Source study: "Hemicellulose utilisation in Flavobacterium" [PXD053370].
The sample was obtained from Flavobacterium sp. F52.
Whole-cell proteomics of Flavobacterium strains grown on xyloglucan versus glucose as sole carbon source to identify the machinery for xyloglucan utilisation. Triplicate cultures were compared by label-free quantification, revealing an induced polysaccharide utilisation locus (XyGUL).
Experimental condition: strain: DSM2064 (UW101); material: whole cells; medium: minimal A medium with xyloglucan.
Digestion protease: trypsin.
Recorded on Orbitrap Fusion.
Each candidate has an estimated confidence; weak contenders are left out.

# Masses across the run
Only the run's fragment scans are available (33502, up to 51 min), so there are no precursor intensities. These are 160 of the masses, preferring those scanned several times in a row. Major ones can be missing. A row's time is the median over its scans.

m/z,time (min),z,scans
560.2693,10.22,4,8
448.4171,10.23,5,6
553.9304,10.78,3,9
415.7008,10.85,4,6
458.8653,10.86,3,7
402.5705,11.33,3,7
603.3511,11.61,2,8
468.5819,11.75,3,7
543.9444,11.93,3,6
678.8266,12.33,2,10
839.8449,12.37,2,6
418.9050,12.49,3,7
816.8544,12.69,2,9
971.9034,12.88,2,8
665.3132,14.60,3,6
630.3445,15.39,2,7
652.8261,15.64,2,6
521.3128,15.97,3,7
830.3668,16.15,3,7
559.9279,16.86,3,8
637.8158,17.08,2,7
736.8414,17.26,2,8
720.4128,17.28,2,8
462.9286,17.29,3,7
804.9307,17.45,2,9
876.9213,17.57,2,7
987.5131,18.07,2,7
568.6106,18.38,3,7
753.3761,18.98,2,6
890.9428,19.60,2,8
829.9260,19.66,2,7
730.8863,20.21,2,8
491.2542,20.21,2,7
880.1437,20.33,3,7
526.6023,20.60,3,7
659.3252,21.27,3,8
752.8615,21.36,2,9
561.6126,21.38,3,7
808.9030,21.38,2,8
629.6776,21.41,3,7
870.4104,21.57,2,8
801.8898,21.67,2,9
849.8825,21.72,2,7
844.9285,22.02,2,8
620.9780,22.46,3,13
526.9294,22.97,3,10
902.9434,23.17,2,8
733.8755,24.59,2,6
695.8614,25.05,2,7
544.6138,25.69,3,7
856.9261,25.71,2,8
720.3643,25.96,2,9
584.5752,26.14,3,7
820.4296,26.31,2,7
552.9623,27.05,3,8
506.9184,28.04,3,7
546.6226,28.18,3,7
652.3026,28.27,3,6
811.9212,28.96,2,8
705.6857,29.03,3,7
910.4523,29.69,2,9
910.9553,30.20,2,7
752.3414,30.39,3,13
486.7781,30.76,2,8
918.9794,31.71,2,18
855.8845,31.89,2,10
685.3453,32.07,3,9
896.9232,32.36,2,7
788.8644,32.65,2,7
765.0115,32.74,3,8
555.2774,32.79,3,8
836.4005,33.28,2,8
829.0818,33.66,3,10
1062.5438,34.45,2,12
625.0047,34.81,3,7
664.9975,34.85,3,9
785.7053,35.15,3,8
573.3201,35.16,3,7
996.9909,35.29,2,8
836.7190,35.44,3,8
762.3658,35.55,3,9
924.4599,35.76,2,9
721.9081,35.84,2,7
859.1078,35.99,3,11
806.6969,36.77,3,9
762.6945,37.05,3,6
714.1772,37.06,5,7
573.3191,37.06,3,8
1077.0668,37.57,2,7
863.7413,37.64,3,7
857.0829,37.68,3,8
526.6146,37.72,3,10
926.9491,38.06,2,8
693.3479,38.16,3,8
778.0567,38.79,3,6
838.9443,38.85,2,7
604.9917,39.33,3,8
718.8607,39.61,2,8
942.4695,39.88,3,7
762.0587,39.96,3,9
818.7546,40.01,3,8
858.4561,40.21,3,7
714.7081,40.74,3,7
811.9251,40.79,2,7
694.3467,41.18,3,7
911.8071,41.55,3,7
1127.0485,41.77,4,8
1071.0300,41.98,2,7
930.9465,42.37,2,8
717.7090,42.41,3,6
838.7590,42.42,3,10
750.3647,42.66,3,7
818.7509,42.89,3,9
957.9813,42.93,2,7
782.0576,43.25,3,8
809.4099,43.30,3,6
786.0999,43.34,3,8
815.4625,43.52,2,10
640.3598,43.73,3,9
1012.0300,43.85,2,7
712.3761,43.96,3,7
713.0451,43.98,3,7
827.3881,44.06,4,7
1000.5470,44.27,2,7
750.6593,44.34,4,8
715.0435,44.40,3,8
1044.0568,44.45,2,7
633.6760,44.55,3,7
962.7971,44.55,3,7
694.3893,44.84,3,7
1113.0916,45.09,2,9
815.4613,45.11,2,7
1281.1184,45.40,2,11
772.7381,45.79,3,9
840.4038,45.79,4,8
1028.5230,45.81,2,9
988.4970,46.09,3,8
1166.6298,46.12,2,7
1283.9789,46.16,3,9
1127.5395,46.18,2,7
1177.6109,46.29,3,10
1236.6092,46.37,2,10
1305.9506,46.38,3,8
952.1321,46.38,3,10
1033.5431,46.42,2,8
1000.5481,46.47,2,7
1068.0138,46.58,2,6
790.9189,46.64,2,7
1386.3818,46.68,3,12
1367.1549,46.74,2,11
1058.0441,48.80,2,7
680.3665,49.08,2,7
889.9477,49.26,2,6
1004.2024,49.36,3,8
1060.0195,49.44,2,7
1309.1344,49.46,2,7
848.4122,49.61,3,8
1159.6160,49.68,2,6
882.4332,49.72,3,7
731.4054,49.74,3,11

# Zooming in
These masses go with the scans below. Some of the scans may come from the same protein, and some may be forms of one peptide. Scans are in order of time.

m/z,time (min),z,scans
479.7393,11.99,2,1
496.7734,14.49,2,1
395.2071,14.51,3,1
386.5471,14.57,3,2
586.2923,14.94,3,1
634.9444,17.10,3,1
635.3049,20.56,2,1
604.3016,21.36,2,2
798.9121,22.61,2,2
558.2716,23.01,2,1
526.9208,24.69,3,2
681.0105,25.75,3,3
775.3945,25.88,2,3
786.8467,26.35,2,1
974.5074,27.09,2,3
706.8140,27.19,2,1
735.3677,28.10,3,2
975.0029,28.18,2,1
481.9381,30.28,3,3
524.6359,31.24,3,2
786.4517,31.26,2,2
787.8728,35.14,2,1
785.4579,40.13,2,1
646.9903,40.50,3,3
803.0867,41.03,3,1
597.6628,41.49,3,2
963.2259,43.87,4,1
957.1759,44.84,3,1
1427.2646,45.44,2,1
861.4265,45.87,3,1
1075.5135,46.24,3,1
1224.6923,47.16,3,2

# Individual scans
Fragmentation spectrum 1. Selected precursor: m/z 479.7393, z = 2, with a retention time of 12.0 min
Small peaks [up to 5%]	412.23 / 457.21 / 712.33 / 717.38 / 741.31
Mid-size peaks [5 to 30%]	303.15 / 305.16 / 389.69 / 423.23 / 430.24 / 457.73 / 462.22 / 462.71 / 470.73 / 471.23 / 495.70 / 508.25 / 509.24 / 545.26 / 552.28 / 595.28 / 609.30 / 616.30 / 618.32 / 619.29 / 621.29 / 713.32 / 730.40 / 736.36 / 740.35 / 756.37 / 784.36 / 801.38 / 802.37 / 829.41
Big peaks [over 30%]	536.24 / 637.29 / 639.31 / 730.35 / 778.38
Interpreted peaks:
- 423.23: y3
- 552.28: y4
- 639.31: y5
- 536.24: b4
- 637.29: b5
- 784.36: b6
- 305.16: y2-NH3
- 621.29: y5-H2O
- 778.38: y6-NH3
- 389.69: y6-NH3(2+)
- 303.15: b2-NH3
- 619.29: b5-H2O
- 508.25: a4
- 609.30: a5
- 756.37: a6
- 470.73: p-H2O(2+)
- 471.23: p-NH3(2+)
Sequence: YRSETFR
Match probability: 99%
Probably mixed in: MVNADSPAR [z=2] - y4 430.24, y5 545.26, y6 616.30, y7 730.35, y8 829.41

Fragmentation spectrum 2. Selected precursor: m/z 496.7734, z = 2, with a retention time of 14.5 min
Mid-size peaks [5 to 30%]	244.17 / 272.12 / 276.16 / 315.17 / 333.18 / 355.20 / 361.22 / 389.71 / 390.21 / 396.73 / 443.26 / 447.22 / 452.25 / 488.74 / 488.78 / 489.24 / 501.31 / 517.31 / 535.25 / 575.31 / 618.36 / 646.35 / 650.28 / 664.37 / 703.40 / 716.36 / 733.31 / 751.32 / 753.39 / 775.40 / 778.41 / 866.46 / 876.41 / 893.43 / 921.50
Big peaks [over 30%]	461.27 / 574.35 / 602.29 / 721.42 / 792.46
Interpreted peaks:
- 276.16: y2
- 333.18: y3
- 461.27: y4
- 574.35: y5
- 721.42: y6
- 361.22: y6(2+)
- 792.46: y7
- 396.73: y7(2+)
- 921.50: y8
- 272.12: b3
- 315.17: y3-H2O
- 443.26: y4-H2O
- 452.25: y8-H2O(2+)
Sequence: AEAFLKGEK
Match probability: 99%
From: Acriflavin resistance protein (NU08_0840, A0A444W2T2, Flavobacterium anhuiense)

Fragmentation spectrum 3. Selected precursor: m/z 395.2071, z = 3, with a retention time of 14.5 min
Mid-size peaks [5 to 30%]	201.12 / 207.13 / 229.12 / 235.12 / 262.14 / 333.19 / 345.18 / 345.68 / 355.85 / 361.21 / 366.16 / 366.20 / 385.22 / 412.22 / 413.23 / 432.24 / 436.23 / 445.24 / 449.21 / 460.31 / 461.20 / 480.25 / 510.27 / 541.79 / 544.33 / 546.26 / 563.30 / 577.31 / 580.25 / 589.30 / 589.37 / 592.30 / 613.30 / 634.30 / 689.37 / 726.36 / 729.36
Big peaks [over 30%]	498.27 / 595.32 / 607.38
Interpreted peaks:
- 262.14: y2
- 361.21: y3
- 498.27: y4
- 595.32: y5
- 726.36: y6
- 541.79: y9(2+)
- 345.18: b3
- 589.30: b5
- 412.22: b7(2+)
- 480.25: y4-H2O
- 577.31: y5-H2O
- 235.12: int(PH)
- 366.16: int(MPH)
- 449.21: int(PHVD)
Sequence: TKDIMPHVDK
Match probability: 99%
From: GTP cyclohydrolase (SAMN02927916_1497, A0ABY0LKU7, Flavobacterium anhuiense)

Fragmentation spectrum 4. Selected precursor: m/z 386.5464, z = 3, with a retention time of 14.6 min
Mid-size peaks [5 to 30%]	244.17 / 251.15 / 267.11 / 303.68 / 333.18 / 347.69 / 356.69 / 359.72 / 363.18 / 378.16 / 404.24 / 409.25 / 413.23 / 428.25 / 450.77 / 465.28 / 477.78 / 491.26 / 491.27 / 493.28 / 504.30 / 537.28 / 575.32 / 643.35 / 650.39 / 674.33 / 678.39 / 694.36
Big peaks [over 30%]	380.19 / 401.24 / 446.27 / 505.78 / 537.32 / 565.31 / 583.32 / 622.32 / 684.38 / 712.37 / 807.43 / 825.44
Interpreted peaks:
- 333.18: y3
- 446.27: y4
- 583.32: y5
- 825.44: y7
- 505.78: y9(2+)
- 575.32: b5
- 712.37: b6
- 356.69: b6(2+)
- 413.23: b7(2+)
- 428.25: y4-H2O
- 565.31: y5-H2O
- 807.43: y7-H2O
- 694.36: b6-H2O
- 347.69: b6-H2O(2+)
- 684.38: a6
- 267.11: int(EH)
- 380.19: int(LEH)
- 493.28: int(LEHI)
Sequence: FGKLEHIEGK
Match probability: 99%
From: Acriflavin resistance protein (NU08_0840, A0A444W2T2, Flavobacterium anhuiense)

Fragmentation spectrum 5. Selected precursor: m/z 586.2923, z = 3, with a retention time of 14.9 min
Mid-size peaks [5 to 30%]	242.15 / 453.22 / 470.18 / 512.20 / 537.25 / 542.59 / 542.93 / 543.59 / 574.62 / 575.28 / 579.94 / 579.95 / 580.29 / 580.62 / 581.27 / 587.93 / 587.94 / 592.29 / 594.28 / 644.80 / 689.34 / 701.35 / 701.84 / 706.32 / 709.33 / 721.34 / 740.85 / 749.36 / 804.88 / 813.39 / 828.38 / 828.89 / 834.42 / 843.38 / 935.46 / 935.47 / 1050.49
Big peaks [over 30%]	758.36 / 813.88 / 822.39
Interpreted peaks:
- 592.29: y5
- 721.34: y6
- 834.42: y7
- 935.47: y8
- 1050.49: y9
- 594.28: y10(2+)
- 644.80: y11(2+)
- 701.35: y12(2+)
- 758.36: y13(2+)
- 822.39: y14(2+)
- 242.15: b2
- 749.36: y13-H2O(2+)
- 813.39: y14-H2O(2+)
- 813.88: y14-NH3(2+)
- 453.22: b8-H2O(2+)
- 580.29: p-H2O(3+)
- 580.62: p-NH3(3+)
Sequence: LQNLTHDTIEDDKSK
Match probability: 99%

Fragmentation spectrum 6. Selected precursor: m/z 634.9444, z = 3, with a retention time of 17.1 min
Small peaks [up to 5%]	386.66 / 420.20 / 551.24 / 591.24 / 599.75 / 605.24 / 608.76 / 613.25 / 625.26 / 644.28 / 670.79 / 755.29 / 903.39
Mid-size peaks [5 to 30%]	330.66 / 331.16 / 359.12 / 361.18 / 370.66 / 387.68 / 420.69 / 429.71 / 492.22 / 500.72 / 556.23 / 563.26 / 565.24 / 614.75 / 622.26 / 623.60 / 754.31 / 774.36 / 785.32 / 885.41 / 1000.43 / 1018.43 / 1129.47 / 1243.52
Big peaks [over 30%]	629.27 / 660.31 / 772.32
Interpreted peaks:
- 361.18: y3
- 492.22: y4
- 563.26: y5
- 660.31: y6
- 330.66: y6(2+)
- 774.36: y7
- 387.68: y7(2+)
- 1018.43: y9
- 772.32: b6
- 386.66: b6(2+)
- 885.41: b7
- 1000.43: b8
- 500.72: b8(2+)
- 1129.47: b9
- 565.24: b9(2+)
- 1243.52: b10
- 622.26: b10(2+)
- 670.79: b11(2+)
- 754.31: b6-H2O
- 755.29: b6-NH3
- 556.23: b9-H2O(2+)
- 613.25: b10-H2O(2+)
- 629.27: p-NH3(3+)
- 359.12: int(DEN)
Sequence: ENRENEIDENPAMADR
Match probability: 99%

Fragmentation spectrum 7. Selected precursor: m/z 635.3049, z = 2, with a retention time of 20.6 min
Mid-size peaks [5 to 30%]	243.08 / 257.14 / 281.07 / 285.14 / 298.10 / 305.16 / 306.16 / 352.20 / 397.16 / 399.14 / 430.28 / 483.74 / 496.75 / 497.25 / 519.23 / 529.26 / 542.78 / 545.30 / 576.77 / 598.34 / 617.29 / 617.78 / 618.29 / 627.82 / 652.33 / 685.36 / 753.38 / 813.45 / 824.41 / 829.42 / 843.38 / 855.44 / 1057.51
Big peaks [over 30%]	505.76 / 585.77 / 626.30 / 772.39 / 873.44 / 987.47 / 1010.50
Interpreted peaks:
- 598.34: y4
- 685.36: y5
- 772.39: y6
- 873.44: y7
- 1010.50: y8
- 505.76: y8(2+)
- 585.77: y9(2+)
- 397.16: b3
- 305.16: y2-NH3
- 855.44: y7-H2O
- 496.75: y8-H2O(2+)
- 576.77: y9-H2O(2+)
- 626.30: p-H2O(2+)
- 298.10: int(C[+57.0215]H)
- 399.14: int(C[+57.0215]HT)
Sequence: VC[+57.0215]HTSSYLFR
Match probability: 99%

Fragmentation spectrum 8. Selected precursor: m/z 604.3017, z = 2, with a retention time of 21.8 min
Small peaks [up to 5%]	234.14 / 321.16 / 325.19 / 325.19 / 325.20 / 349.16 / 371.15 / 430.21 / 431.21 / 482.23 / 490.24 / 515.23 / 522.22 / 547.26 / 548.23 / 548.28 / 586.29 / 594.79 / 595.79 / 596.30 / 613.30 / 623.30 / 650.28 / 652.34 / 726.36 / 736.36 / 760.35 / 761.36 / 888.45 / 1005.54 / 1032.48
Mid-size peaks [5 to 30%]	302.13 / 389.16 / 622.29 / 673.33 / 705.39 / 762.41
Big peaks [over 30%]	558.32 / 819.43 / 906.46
Interpreted peaks:
- 234.14: y2
- 558.32: y5
- 705.39: y6
- 762.41: y7
- 819.43: y8
- 906.46: y9
- 1005.54: y10
- 302.13: b3
- 389.16: b4
- 650.28: b7
- 888.45: y9-H2O
- 371.15: b4-H2O
- 622.29: a7
- 595.79: p-NH3(2+)
- 325.19: int(PQV)
Sequence: SDVSGGFPQVSK
Match probability: 99%

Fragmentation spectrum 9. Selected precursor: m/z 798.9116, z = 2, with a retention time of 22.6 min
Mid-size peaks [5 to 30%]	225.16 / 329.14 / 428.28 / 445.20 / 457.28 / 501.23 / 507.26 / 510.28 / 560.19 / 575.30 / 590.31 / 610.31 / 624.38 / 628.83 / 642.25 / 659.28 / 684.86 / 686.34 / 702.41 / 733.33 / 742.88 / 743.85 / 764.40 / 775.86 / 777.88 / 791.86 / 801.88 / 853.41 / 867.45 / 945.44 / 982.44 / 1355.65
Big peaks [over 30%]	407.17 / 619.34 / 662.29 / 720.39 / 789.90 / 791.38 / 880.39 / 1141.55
Interpreted peaks:
- 1141.55: y10
- 1355.65: y12
- 619.34: b5
- 720.39: b6
- 225.16: b2-NH3
- 789.90: p-H2O(2+)
Sequence: KLDVYTTAENSSLR
Match probability: 90%

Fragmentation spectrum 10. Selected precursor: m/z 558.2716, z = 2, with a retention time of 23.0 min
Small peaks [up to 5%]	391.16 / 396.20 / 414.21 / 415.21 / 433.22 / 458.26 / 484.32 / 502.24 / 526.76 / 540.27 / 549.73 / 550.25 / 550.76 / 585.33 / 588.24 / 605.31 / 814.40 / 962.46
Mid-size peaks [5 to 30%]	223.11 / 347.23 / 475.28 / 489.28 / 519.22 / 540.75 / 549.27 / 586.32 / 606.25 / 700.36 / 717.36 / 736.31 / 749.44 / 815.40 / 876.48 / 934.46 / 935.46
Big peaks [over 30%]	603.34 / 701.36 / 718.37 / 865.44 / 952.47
Interpreted peaks:
- 347.23: y3
- 475.28: y4
- 603.34: y5
- 718.37: y6
- 865.44: y7
- 433.22: y7(2+)
- 952.47: y8
- 458.26: y4-NH3
- 585.33: y5-H2O
- 586.32: y5-NH3
- 700.36: y6-H2O
- 934.46: y8-H2O
- 223.11: a2
- 549.27: p-H2O(2+)
- 391.16: int(FDQ)
- 519.22: int(FDQQ)
- 935.46: y8-H2O iso1
Sequence: YSFDQQSLK
Match probability: 99%

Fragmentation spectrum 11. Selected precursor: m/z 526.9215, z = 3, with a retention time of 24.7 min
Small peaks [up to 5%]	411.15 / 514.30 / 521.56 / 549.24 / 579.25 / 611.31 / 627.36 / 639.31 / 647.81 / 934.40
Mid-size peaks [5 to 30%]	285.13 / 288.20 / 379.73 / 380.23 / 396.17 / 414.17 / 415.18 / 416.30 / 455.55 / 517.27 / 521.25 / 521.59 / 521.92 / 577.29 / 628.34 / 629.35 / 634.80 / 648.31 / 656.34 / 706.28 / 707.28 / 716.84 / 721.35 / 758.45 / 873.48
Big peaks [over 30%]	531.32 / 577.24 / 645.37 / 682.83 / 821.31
Interpreted peaks:
- 416.30: y3
- 531.32: y4
- 645.37: y5
- 758.45: y6
- 379.73: y6(2+)
- 873.48: y7
- 647.81: y10(2+)
- 721.35: y11(2+)
- 285.13: b2
- 414.17: b3
- 577.24: b4
- 706.28: b5
- 821.31: b6
- 411.15: b6(2+)
- 934.40: b7
- 716.84: b11(2+)
- 514.30: y4-NH3
- 627.36: y5-H2O
- 628.34: y5-NH3
- 639.31: y10-NH3(2+)
- 396.17: b3-H2O
- 521.25: p-NH3(3+)
Sequence: HFEYEDINDLRK
Match probability: 99%

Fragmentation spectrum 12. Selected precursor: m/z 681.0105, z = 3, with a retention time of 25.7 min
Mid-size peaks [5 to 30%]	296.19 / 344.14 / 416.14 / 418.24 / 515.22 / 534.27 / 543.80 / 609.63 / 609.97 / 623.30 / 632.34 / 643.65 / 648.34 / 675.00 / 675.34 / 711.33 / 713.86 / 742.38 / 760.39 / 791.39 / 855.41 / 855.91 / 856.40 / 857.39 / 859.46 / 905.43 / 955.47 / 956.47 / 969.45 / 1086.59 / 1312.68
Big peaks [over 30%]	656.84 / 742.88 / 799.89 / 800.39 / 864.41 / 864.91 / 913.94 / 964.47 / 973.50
Interpreted peaks:
- 418.24: y3
- 760.39: y6
- 859.46: y7
- 973.50: y8
- 1086.59: y9
- 543.80: y9(2+)
- 1312.68: y11
- 656.84: y11(2+)
- 713.86: y12(2+)
- 742.38: y13(2+)
- 799.89: y14(2+)
- 864.41: y15(2+)
- 913.94: y16(2+)
- 609.63: y16(3+)
- 964.47: y17(2+)
- 956.47: y8-NH3
- 648.34: y11-NH3(2+)
- 855.41: y15-H2O(2+)
- 905.43: y16-NH3(2+)
- 955.47: y17-H2O(2+)
- 296.19: b3-H2O
- 711.33: b7-H2O
- 675.00: p-H2O(3+)
- 675.34: p-NH3(3+)
- 344.14: int(VED)
- 416.14: int(EDGN)
- 609.97: y16(3+) iso1
- 742.88: y13(2+) iso1
- 800.39: y14(2+) iso1
- 855.91: y15-H2O(2+) iso1
- 864.91: y15(2+) iso1
Sequence: LTVEDGNPEINVQVDRDK
Match probability: 99%
From: Acriflavin resistance protein (NU08_0840, A0A444W2T2, Flavobacterium anhuiense)

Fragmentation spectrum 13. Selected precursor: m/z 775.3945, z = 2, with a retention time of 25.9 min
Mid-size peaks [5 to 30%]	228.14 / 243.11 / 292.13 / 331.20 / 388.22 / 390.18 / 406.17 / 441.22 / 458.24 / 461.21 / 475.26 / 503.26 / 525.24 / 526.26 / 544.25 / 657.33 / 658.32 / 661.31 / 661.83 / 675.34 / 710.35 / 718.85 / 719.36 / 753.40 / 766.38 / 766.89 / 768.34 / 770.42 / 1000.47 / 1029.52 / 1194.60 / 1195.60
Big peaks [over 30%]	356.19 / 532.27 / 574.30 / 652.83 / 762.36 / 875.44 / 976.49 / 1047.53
Interpreted peaks:
- 331.20: y3
- 388.22: y4
- 532.27: y6
- 661.31: y7
- 762.36: y8
- 875.44: y9
- 976.49: y10
- 1047.53: y11
- 1194.60: y12
- 661.83: y13(2+)
- 718.85: y14(2+)
- 228.14: b2
- 356.19: b3
- 503.26: b4
- 574.30: b5
- 675.34: b6
- 1029.52: y11-H2O
- 652.83: y13-H2O(2+)
- 710.35: y14-NH3(2+)
- 657.33: b6-H2O
- 658.32: b6-NH3
- 770.42: b7-H2O
- 475.26: a4
- 766.38: p-H2O(2+)
- 766.89: p-NH3(2+)
- 390.18: int(NQF)
- 461.21: int(NQFA)
- 1195.60: y12 iso1
Sequence: LNQFATITEGSGPSK
Match probability: 99%
From: Acriflavin resistance protein (NU08_0840, A0A444W2T2, Flavobacterium anhuiense)

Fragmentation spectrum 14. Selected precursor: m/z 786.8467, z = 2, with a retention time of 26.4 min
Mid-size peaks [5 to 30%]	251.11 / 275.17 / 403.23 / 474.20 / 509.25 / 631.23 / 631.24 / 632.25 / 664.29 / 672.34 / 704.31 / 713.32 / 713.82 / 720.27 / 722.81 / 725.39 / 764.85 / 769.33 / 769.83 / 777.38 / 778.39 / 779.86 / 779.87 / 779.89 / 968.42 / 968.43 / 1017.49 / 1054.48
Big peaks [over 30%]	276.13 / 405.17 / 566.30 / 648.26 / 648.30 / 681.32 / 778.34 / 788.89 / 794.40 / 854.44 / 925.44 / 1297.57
Interpreted peaks:
- 275.17: y2
- 403.23: y3
- 566.30: y4
- 681.32: y5
- 794.40: y6
- 925.44: y7
- 1054.48: y8
- 1297.57: y10
- 713.32: y11(2+)
- 276.13: b2
- 405.17: b3
- 648.26: b5
- 664.29: y5-NH3
- 777.38: y6-NH3
- 704.31: y11-H2O(2+)
- 631.23: b5-NH3
- 778.34: p-NH3(2+)
- 713.82: y11(2+) iso1
Sequence: FQENEMLDYQQK
Match probability: 90%

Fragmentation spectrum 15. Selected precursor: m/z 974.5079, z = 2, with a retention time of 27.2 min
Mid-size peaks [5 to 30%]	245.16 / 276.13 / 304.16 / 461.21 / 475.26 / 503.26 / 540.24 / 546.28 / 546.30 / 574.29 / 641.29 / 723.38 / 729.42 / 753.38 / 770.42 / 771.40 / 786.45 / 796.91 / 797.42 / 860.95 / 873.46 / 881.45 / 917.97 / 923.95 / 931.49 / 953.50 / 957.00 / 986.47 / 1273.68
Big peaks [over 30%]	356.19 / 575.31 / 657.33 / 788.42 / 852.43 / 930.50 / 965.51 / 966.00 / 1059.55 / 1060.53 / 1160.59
Relative to scan 13, this peptide measures about 398.23 Da heavier. Shared peaks include scan 13's b3, b4 and b5. Shifted by that mass: scan 13's y3 to 729.42 (y6 here), y4 to 786.45 (y7 here), y6 to 930.50 (y9 here), y7 to 1059.55 (y10 here), y8 to 1160.59 (y11 here).
Interpreted peaks:
- 304.16: y2
- 729.42: y6
- 786.45: y7
- 873.46: y8
- 930.50: y9
- 1059.55: y10
- 1160.59: y11
- 1273.68: y12
- 723.38: y14(2+)
- 796.91: y15(2+)
- 860.95: y16(2+)
- 917.97: y17(2+)
- 356.19: b3
- 503.26: b4
- 574.29: b5
- 788.42: b7
- 852.43: y16-NH3(2+)
- 657.33: b6-H2O
- 770.42: b7-H2O
- 771.40: b7-NH3
- 475.26: a4
- 546.30: a5
- 965.51: p-H2O(2+)
- 966.00: p-NH3(2+)
- 276.13: int(QF)
- 461.21: int(NQFA)
Sequence: LNQFATITEGSGPSKLER
Match probability: 99%
From: Acriflavin resistance protein (NU08_0840, A0A444W2T2, Flavobacterium anhuiense)

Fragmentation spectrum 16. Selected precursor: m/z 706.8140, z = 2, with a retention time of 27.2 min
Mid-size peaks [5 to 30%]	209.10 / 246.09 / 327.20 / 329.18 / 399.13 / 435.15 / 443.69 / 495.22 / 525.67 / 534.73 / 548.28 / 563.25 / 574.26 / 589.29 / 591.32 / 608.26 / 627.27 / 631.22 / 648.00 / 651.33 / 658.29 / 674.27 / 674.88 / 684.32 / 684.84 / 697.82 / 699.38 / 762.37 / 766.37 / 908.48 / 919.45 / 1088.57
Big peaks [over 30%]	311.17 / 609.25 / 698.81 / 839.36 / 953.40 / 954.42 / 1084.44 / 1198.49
Interpreted peaks:
- 609.25: y5
- 839.36: y7
- 953.40: y8
- 1084.44: y9
- 1198.49: y10
- 329.18: b3
- 574.26: b5
- 311.17: b3-H2O
Sequence: ITNMNMVTDMDK
Match probability: 90%
From: SPFH domain / Band 7 family protein (BB050_02914, A0AAC9D108, Flavobacterium anhuiense)

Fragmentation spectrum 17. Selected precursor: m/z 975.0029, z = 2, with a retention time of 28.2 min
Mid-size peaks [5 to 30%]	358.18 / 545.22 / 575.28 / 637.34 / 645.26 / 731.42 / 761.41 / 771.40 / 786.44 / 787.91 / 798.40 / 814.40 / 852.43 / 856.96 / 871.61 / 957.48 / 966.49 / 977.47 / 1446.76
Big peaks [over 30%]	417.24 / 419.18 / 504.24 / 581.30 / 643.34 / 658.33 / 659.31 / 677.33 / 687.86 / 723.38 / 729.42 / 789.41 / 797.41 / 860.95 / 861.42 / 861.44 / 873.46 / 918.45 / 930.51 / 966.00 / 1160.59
Against scan 15, this peptide measures about 0.99 Da heavier. Shared peaks include scan 15's y6, y7, y8, y9, y11, y14(2+) and y16(2+). Moved by the same mass, divided by the ion's charge: that scan's b4 to 504.24, b5 to 575.28, b7 to 789.41, y17(2+) to 918.45.
Interpreted peaks:
- 417.24: y3
- 729.42: y6
- 786.44: y7
- 873.46: y8
- 930.51: y9
- 1160.59: y11
- 637.34: y12(2+)
- 687.86: y13(2+)
- 723.38: y14(2+)
- 860.95: y16(2+)
- 918.45: y17(2+)
- 504.24: b4
- 575.28: b5
- 789.41: b7
- 787.91: y15-H2O(2+)
- 852.43: y16-NH3(2+)
- 659.31: b6-NH3
- 771.40: b7-H2O
- 814.40: b16-H2O(2+)
- 966.00: p-H2O(2+)
- 966.49: p-NH3(2+)
Sequence: LN[+0.9840]QFATITEGSGPSKLER
Match probability: 85%
Could also be: LNQ[+0.9840]FATITEGSGPSKLER, probability 5%
The peaks do not settle the modification site.
From: Acriflavin resistance protein (NU08_0840, A0A444W2T2, Flavobacterium anhuiense)

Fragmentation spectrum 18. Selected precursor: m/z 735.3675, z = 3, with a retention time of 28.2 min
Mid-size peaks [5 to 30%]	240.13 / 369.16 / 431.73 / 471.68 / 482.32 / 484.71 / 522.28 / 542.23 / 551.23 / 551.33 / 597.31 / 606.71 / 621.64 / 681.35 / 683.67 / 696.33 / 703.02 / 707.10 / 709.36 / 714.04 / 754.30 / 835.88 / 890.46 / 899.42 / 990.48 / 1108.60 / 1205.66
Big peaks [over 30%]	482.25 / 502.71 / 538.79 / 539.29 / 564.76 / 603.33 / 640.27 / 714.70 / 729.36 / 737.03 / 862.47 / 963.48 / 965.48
Interpreted peaks:
- 963.48: y8
- 482.25: y8(2+)
- 538.79: y9(2+)
- 564.76: b10(2+)
- 714.04: p-CH4SO(3+)
- 729.36: p-H2O(3+)
Sequence: M[+15.9949]KTTTSLAYDIPGKFEETR
Match probability: 60%
Could also be: other, probability 40%

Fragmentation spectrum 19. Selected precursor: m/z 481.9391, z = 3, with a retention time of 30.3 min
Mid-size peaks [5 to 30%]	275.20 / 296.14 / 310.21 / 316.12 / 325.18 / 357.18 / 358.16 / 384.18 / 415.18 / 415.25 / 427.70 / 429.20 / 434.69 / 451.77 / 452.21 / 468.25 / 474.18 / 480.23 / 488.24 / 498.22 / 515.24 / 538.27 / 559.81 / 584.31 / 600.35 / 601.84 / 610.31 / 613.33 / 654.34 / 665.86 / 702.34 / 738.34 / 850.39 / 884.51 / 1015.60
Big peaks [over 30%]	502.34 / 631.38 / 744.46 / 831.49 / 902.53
Interpreted peaks:
- 275.20: y2
- 502.34: y4
- 631.38: y5
- 744.46: y6
- 831.49: y7
- 902.53: y8
- 451.77: y8(2+)
- 1015.60: y9
- 665.86: y12(2+)
- 358.16: b3
- 429.20: b4
- 613.33: b6
- 884.51: y8-H2O
- 316.12: int(EDA)
- 357.18: int(LEN)
Sequence: IEDAIASLENIKK
Match probability: 99%
From: Acriflavin resistance protein (NU08_0840, A0A444W2T2, Flavobacterium anhuiense)

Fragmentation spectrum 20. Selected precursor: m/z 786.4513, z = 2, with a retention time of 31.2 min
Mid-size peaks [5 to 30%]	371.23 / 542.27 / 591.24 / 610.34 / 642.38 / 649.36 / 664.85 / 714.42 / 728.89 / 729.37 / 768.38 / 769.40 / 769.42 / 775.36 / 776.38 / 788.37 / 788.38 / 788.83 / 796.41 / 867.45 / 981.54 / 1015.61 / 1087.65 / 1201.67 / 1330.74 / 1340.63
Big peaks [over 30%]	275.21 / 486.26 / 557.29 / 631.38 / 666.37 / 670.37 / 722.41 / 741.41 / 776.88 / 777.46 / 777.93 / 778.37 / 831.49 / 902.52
Relative to scan 19, the neutral mass is about 128.09 Da heavier. The peaks in common include that scan's y2, y5, y7, y8 and y9. Shifted by that mass: scan 19's b3 to 486.26 (b4 here), b4 to 557.29 (b5 here), b6 to 741.41 (b7 here).
Interpreted peaks:
- 275.21: y2
- 631.38: y5
- 831.49: y7
- 902.52: y8
- 1015.61: y9
- 1201.67: y11
- 1330.74: y12
- 722.41: y13(2+)
- 371.23: b3
- 486.26: b4
- 557.29: b5
- 670.37: b6
- 741.41: b7
- 649.36: b12(2+)
- 642.38: a6
- 777.46: p-H2O(2+)
- 777.93: p-NH3(2+)
Sequence: KIEDAIASLENIKK
Match probability: 99%
From: Acriflavin resistance protein (NU08_0840, A0A444W2T2, Flavobacterium anhuiense)
Probably mixed in: NPYSEIAWHQLGR [z=2] - b5 591.24, y5 610.34, b7 775.36, y7 867.45

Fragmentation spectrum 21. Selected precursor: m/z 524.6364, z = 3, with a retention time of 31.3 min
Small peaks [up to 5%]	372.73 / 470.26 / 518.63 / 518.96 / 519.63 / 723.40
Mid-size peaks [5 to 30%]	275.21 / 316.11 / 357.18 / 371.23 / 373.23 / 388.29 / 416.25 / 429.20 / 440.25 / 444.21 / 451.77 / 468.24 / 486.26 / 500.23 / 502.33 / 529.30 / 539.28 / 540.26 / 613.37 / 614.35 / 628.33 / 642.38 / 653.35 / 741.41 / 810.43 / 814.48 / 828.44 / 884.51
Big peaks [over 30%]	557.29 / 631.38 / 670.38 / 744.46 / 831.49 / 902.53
Same neutral mass as scan 20, in a different charge state and at about the same time. Shared peaks include scan 20's b4, b5, b6, b7, y2, y5, y7 and y8.
Interpreted peaks:
- 275.21: y2
- 388.29: y3
- 502.33: y4
- 631.38: y5
- 744.46: y6
- 372.73: y6(2+)
- 831.49: y7
- 416.25: y7(2+)
- 902.53: y8
- 451.77: y8(2+)
- 371.23: b3
- 486.26: b4
- 557.29: b5
- 670.38: b6
- 741.41: b7
- 828.44: b8
- 613.37: y5-H2O
- 614.35: y5-NH3
- 884.51: y8-H2O
- 468.24: b4-H2O
- 539.28: b5-H2O
- 540.26: b5-NH3
- 653.35: b6-NH3
- 723.40: b7-H2O
- 810.43: b8-H2O
- 529.30: a5
- 642.38: a6
- 518.63: p-H2O(3+)
- 518.96: p-NH3(3+)
- 316.11: int(EDA)
- 357.18: int(LEN)
- 429.20: int(IEDA)
- 444.21: int(SLEN)
- 470.26: int(LENI)
Sequence: KIEDAIASLENIKK
Match probability: 99%
From: Acriflavin resistance protein (NU08_0840, A0A444W2T2, Flavobacterium anhuiense)

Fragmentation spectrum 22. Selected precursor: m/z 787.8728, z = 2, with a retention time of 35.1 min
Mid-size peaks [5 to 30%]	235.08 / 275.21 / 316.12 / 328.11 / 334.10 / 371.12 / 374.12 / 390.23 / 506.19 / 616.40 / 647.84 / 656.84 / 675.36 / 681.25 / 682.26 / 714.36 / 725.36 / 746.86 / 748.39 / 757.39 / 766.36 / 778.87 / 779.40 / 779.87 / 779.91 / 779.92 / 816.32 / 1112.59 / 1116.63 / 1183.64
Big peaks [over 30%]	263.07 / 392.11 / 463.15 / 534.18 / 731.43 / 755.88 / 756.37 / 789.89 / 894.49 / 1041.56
Interpreted peaks:
- 275.21: y2
- 390.23: y3
- 616.40: y5
- 731.43: y6
- 894.49: y7
- 1041.56: y8
- 1112.59: y9
- 1183.64: y10
- 656.84: y11(2+)
- 714.36: y12(2+)
- 263.07: b2
- 392.11: b3
- 463.15: b4
- 534.18: b5
- 681.25: b6
- 647.84: y11-H2O(2+)
- 328.11: b3-CH4SO
- 235.08: a2
- 506.19: a5
- 755.88: p-CH4SO(2+)
- 778.87: p-H2O(2+)
- 756.37: p-CH4SO(2+) iso1
Sequence: M[+15.9949]DEAAFYDLIDKK
Match probability: 99%
From: Acriflavin resistance protein (NU08_0840, A0A444W2T2, Flavobacterium anhuiense)

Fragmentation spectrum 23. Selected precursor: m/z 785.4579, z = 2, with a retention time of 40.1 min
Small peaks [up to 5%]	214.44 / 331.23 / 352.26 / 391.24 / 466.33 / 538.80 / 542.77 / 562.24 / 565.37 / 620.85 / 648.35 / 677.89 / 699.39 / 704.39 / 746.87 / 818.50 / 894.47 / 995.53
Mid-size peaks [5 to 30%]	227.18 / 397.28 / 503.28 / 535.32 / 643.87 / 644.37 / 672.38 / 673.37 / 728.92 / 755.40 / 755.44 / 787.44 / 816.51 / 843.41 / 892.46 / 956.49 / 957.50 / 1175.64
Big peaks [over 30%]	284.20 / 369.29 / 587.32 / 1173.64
Interpreted peaks:
- 331.23: y3
- 535.32: y5
- 755.40: y7
- 892.46: y8
- 503.28: y9(2+)
- 538.80: y10(2+)
- 1173.64: y11
- 587.32: y11(2+)
- 643.87: y12(2+)
- 672.38: y13(2+)
- 728.92: y14(2+)
- 227.18: b2
- 284.20: b3
- 397.28: b4
- 565.37: b6
- 369.29: a4
- 644.37: y12(2+) iso1
Sequence: IIGIPALHGYGFIAK
Match probability: 99%

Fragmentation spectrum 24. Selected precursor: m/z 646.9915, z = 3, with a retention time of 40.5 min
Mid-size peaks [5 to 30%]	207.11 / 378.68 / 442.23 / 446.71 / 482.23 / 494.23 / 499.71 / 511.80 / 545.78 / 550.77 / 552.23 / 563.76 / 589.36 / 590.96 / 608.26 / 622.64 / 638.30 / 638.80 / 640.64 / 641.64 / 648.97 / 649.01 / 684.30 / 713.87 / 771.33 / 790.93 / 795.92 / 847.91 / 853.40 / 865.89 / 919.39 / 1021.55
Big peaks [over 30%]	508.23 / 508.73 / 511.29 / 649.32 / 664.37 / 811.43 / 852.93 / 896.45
Interpreted peaks:
- 664.37: y5
- 811.43: y6
- 511.29: y8(2+)
- 852.93: y13(2+)
- 896.45: y14(2+)
- 508.23: b8(2+)
- 638.30: b10(2+)
- 499.71: b8-NH3(2+)
- 207.11: a2
- 508.73: b8(2+) iso1
- 638.80: b10(2+) iso1
Sequence: FSDYNKYPLFFEQLK
Match probability: 90%

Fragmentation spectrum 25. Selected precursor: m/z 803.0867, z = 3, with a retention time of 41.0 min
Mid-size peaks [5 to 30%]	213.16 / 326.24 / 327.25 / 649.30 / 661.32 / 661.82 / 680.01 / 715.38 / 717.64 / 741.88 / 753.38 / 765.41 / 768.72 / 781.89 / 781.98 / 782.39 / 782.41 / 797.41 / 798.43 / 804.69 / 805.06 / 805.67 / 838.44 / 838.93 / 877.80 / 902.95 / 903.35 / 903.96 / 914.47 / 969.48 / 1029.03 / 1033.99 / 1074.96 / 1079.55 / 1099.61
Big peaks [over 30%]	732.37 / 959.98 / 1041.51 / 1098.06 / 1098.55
Interpreted peaks:
- 661.32: y11(2+)
- 753.38: y13(2+)
- 781.89: y14(2+)
- 838.44: y15(2+)
- 902.95: y16(2+)
- 959.98: y17(2+)
- 1041.51: y18(2+)
- 1098.06: y19(2+)
- 732.37: y19(3+)
- 213.16: b2
- 326.24: b3
- 765.41: b14(2+)
- 797.41: p-NH3(3+)
- 661.82: y11(2+) iso1
- 782.39: y14(2+) iso1
- 838.93: y15(2+) iso1
- 1098.55: y19(2+) iso1
Sequence: LVLYNELGAIKDEAGLQEFER
Match probability: 90%

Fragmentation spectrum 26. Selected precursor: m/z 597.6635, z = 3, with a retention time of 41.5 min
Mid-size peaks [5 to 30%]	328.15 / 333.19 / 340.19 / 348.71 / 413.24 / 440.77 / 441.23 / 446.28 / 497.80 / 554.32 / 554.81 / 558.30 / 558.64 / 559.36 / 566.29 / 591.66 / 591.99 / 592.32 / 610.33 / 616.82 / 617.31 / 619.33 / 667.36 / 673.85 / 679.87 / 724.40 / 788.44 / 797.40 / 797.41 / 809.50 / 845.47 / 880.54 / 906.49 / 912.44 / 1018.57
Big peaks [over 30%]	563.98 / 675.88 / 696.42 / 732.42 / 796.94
Interpreted peaks:
- 333.19: y2
- 446.28: y3
- 559.36: y4
- 696.42: y5
- 348.71: y5(2+)
- 809.50: y6
- 880.54: y7
- 440.77: y7(2+)
- 497.80: y8(2+)
- 554.81: y9(2+)
- 619.33: y10(2+)
- 675.88: y11(2+)
- 732.42: y12(2+)
- 796.94: y13(2+)
- 845.47: y14(2+)
- 563.98: y14(3+)
- 328.15: b3
- 441.23: b4
- 554.32: b5
- 797.40: b7
- 616.82: b11(2+)
- 610.33: y10-H2O(2+)
- 667.36: y11-NH3(2+)
- 788.44: y13-NH3(2+)
- 413.24: a4
- 591.66: p-H2O(3+)
- 591.99: p-NH3(3+)
- 592.32: p-NH3(3+) iso1
Sequence: TPELLENNAIHLLWK
Match probability: 99%
From: GTP cyclohydrolase (SAMN02927916_1497, A0ABY0LKU7, Flavobacterium anhuiense)

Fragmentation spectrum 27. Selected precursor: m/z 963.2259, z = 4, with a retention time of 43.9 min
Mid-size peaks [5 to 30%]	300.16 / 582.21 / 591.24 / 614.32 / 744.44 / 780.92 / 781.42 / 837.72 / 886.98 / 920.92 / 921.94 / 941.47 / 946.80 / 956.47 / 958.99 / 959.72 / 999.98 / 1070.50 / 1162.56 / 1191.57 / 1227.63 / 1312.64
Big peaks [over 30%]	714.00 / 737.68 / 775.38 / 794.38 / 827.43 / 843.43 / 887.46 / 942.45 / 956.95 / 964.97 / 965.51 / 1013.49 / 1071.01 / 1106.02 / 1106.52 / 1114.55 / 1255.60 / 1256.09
Interpreted peaks:
- 827.43: y7
- 942.45: y8
- 1013.49: y9
- 1114.55: y10
- 1227.63: y11
- 614.32: y11(2+)
- 920.92: b17(2+)
- 1070.50: b20(2+)
- 714.00: b20(3+)
- 1106.02: b21(2+)
- 737.68: b21(3+)
- 1162.56: b22(2+)
- 775.38: b22(3+)
- 794.38: b23(3+)
- 1255.60: b24(2+)
- 300.16: int(AID)
- 1071.01: b20(2+) iso1
- 1106.52: b21(2+) iso1
- 1256.09: b24(2+) iso1
Sequence: NVGALYHTASYADKDYAAIDALGEILTADPSGYLYK
Match probability: 90%

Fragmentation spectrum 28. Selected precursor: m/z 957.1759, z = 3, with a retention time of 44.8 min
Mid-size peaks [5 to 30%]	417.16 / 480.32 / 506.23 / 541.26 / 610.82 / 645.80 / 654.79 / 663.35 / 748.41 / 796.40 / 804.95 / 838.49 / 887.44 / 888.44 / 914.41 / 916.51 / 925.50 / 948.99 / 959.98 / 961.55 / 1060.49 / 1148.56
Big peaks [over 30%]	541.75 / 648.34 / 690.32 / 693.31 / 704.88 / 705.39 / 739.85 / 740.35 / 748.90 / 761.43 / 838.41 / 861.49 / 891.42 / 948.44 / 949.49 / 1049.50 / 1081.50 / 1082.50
Interpreted peaks:
- 891.42: y8
- 948.44: y9
- 1049.50: y10
- 1148.56: y11
Sequence: TVPVGILGTAEDATLGLIVTGPNVESAM[+15.9949]K
Match probability: 60%
Could also be: other, probability 40%
From: Acriflavin resistance protein (NU08_0840, A0A444W2T2, Flavobacterium anhuiense), if the peptide is right

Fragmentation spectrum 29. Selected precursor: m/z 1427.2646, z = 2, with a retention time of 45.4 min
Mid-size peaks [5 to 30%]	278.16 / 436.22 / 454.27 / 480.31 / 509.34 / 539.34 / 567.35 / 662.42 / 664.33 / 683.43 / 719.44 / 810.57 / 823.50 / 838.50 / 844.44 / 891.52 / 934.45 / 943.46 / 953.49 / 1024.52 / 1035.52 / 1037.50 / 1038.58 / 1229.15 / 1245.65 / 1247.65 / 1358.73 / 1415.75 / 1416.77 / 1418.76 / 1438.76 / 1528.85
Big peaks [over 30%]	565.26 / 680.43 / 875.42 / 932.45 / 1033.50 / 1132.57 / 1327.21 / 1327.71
Interpreted peaks:
- 278.16: y2
- 436.22: y4
- 565.26: y5
- 664.33: y6
- 875.42: y8
- 932.45: y9
- 1033.50: y10
- 1132.57: y11
- 1245.65: y12
- 1358.73: y13
- 1415.75: y14
- 1528.85: y15
- 1229.15: y25(2+)
- 1327.21: y27(2+)
- 454.27: b5
- 567.35: b6
- 680.43: b7
- 838.50: b9
- 1038.58: b11
- 1438.76: b15
- 662.42: b7-H2O
- 719.44: b8-H2O
- 891.52: b10-H2O
- 1418.76: p-NH3(2+)
- 1327.71: y27(2+) iso1
Sequence: TVPVGILGTAEDATLGLIVTGPNVESAMK
Match probability: 99%
From: Acriflavin resistance protein (NU08_0840, A0A444W2T2, Flavobacterium anhuiense)

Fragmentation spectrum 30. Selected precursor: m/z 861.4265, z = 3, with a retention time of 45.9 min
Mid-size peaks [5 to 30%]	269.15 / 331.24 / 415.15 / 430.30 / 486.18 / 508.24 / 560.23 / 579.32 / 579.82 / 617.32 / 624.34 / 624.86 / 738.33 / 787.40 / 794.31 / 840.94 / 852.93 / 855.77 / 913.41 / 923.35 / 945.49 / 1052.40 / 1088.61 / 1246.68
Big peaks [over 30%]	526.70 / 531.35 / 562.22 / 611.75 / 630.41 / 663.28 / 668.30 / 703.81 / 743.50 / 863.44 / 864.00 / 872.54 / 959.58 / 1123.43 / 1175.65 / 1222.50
Interpreted peaks: none made
Sequence: unknown
A peptide near this m/z would explain some peaks: FGSNQEMEEAVLASESELVTVALK [z=3] - y3 331.24, y5 531.35, b6 663.28, y7 743.50, b7 794.31, y8 872.54, y9 959.58, b9 1052.40, y10 1088.61, b10 1123.43, y11 1175.65, b11 1222.50, y12 1246.68

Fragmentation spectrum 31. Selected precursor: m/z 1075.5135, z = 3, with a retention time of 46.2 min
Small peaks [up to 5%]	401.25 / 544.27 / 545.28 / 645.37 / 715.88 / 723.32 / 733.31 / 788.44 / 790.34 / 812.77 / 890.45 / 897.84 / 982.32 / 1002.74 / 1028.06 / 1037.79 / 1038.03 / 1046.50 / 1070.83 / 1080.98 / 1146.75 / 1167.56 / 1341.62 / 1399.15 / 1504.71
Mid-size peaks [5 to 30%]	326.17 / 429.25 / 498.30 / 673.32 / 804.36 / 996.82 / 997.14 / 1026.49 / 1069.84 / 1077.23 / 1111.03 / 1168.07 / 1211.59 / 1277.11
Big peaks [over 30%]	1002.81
Interpreted peaks:
- 498.30: y4
- 645.37: y5
- 715.88: y13(2+)
- 1046.50: y18(2+)
- 1111.03: y19(2+)
- 1167.56: y20(2+)
- 1002.81: y26(3+)
- 1026.49: y27(3+)
- 429.25: b4
- 544.27: b5
- 673.32: b6
- 804.36: b7
- 401.25: a4
- 1069.84: p-NH3(3+)
- 326.17: int(PID)
- 1168.07: y20(2+) iso1
Sequence: FAPIDEMSLEEWNTMIDTNLTGAFHTLK
Match probability: 90%

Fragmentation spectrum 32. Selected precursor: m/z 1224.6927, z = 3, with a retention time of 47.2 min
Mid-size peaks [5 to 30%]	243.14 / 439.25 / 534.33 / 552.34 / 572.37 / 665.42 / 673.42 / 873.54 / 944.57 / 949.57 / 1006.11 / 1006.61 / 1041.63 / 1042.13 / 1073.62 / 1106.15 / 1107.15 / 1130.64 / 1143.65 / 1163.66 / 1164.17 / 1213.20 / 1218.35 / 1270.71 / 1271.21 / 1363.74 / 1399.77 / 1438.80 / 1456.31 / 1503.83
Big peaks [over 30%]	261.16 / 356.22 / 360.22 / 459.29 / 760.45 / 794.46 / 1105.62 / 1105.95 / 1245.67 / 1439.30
Interpreted peaks: none made
Sequence: unidentified
A peptide near this m/z would explain some peaks: ELLPVLEPVAQSGKPLLIIAEDVDGEALSTLVVNK [z=3] - b2 243.14, y2 261.16, b3 356.22, y3 360.22, y4 459.29, b5 552.34, y5 572.37, b6 665.42, y6 673.42, y7 760.45, b7 794.46, y8 873.54, y9 944.57, y10 1073.62, y11 1130.64, y12 1245.67

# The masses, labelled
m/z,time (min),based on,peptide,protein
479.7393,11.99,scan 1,YRSETFR,-
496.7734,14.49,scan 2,AEAFLKGEK,Acriflavin resistance protein (A0A444W2T2)
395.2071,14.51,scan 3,TKDIMPHVDK,GTP cyclohydrolase (A0ABY0LKU7)
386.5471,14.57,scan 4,FGKLEHIEGK,Acriflavin resistance protein (A0A444W2T2)
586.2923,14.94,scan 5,LQNLTHDTIEDDKSK,-
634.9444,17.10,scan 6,ENRENEIDENPAMADR,-
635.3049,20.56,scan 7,VC[+57.0215]HTSSYLFR,-
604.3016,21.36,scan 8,SDVSGGFPQVSK,-
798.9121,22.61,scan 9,KLDVYTTAENSSLR,-
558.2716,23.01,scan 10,YSFDQQSLK,-
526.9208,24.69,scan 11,HFEYEDINDLRK,-
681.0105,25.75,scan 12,LTVEDGNPEINVQVDRDK,Acriflavin resistance protein (A0A444W2T2)
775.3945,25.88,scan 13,LNQFATITEGSGPSK,Acriflavin resistance protein (A0A444W2T2)
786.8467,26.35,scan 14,FQENEMLDYQQK,-
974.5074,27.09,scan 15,LNQFATITEGSGPSKLER,Acriflavin resistance protein (A0A444W2T2)
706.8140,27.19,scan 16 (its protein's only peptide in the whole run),ITNMNMVTDMDK,SPFH domain / Band 7 family protein (A0AAC9D108) (rests on one peptide)
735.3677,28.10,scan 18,M[+15.9949]KTTTSLAYDIPGKFEETR (uncertain),-
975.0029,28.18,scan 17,LN[+0.9840]QFATITEGSGPSKLER (site uncertain),Acriflavin resistance protein (A0A444W2T2)
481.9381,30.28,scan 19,IEDAIASLENIKK,Acriflavin resistance protein (A0A444W2T2)
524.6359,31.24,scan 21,KIEDAIASLENIKK,Acriflavin resistance protein (A0A444W2T2)
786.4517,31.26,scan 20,KIEDAIASLENIKK,Acriflavin resistance protein (A0A444W2T2)
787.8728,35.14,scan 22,M[+15.9949]DEAAFYDLIDKK,Acriflavin resistance protein (A0A444W2T2)
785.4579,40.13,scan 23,IIGIPALHGYGFIAK,-
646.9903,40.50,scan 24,FSDYNKYPLFFEQLK,-
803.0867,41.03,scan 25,LVLYNELGAIKDEAGLQEFER,-
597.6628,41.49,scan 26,TPELLENNAIHLLWK,GTP cyclohydrolase (A0ABY0LKU7)
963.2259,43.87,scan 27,NVGALYHTASYADKDYAAIDALGEILTADPSGYLYK,-
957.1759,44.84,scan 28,TVPVGILGTAEDATLGLIVTGPNVESAM[+15.9949]K (uncertain),"Acriflavin resistance protein (A0A444W2T2), if the peptide is right"
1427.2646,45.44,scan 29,TVPVGILGTAEDATLGLIVTGPNVESAMK,Acriflavin resistance protein (A0A444W2T2)
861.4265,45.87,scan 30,unknown,-
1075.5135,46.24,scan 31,FAPIDEMSLEEWNTMIDTNLTGAFHTLK,-
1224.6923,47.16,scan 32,unknown,-

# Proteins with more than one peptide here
- Scans 2, 4, 12, 13, 15, 17, 19, 20, 21, 22 and 29: 9 peptides of Acriflavin resistance protein (NU08_0840, A0A444W2T2, Flavobacterium anhuiense). These scans cover residues 66-79, 147-159, 488-497, 588-596, 660-688, 708-725 and 791-808 of its 1058 residues. Scan 28 may belong here too.
- Scans 3 and 26: 2 peptides of GTP cyclohydrolase (SAMN02927916_1497, A0ABY0LKU7, Flavobacterium anhuiense). These scans cover residues 205-214 and 341-355 of its 372 residues.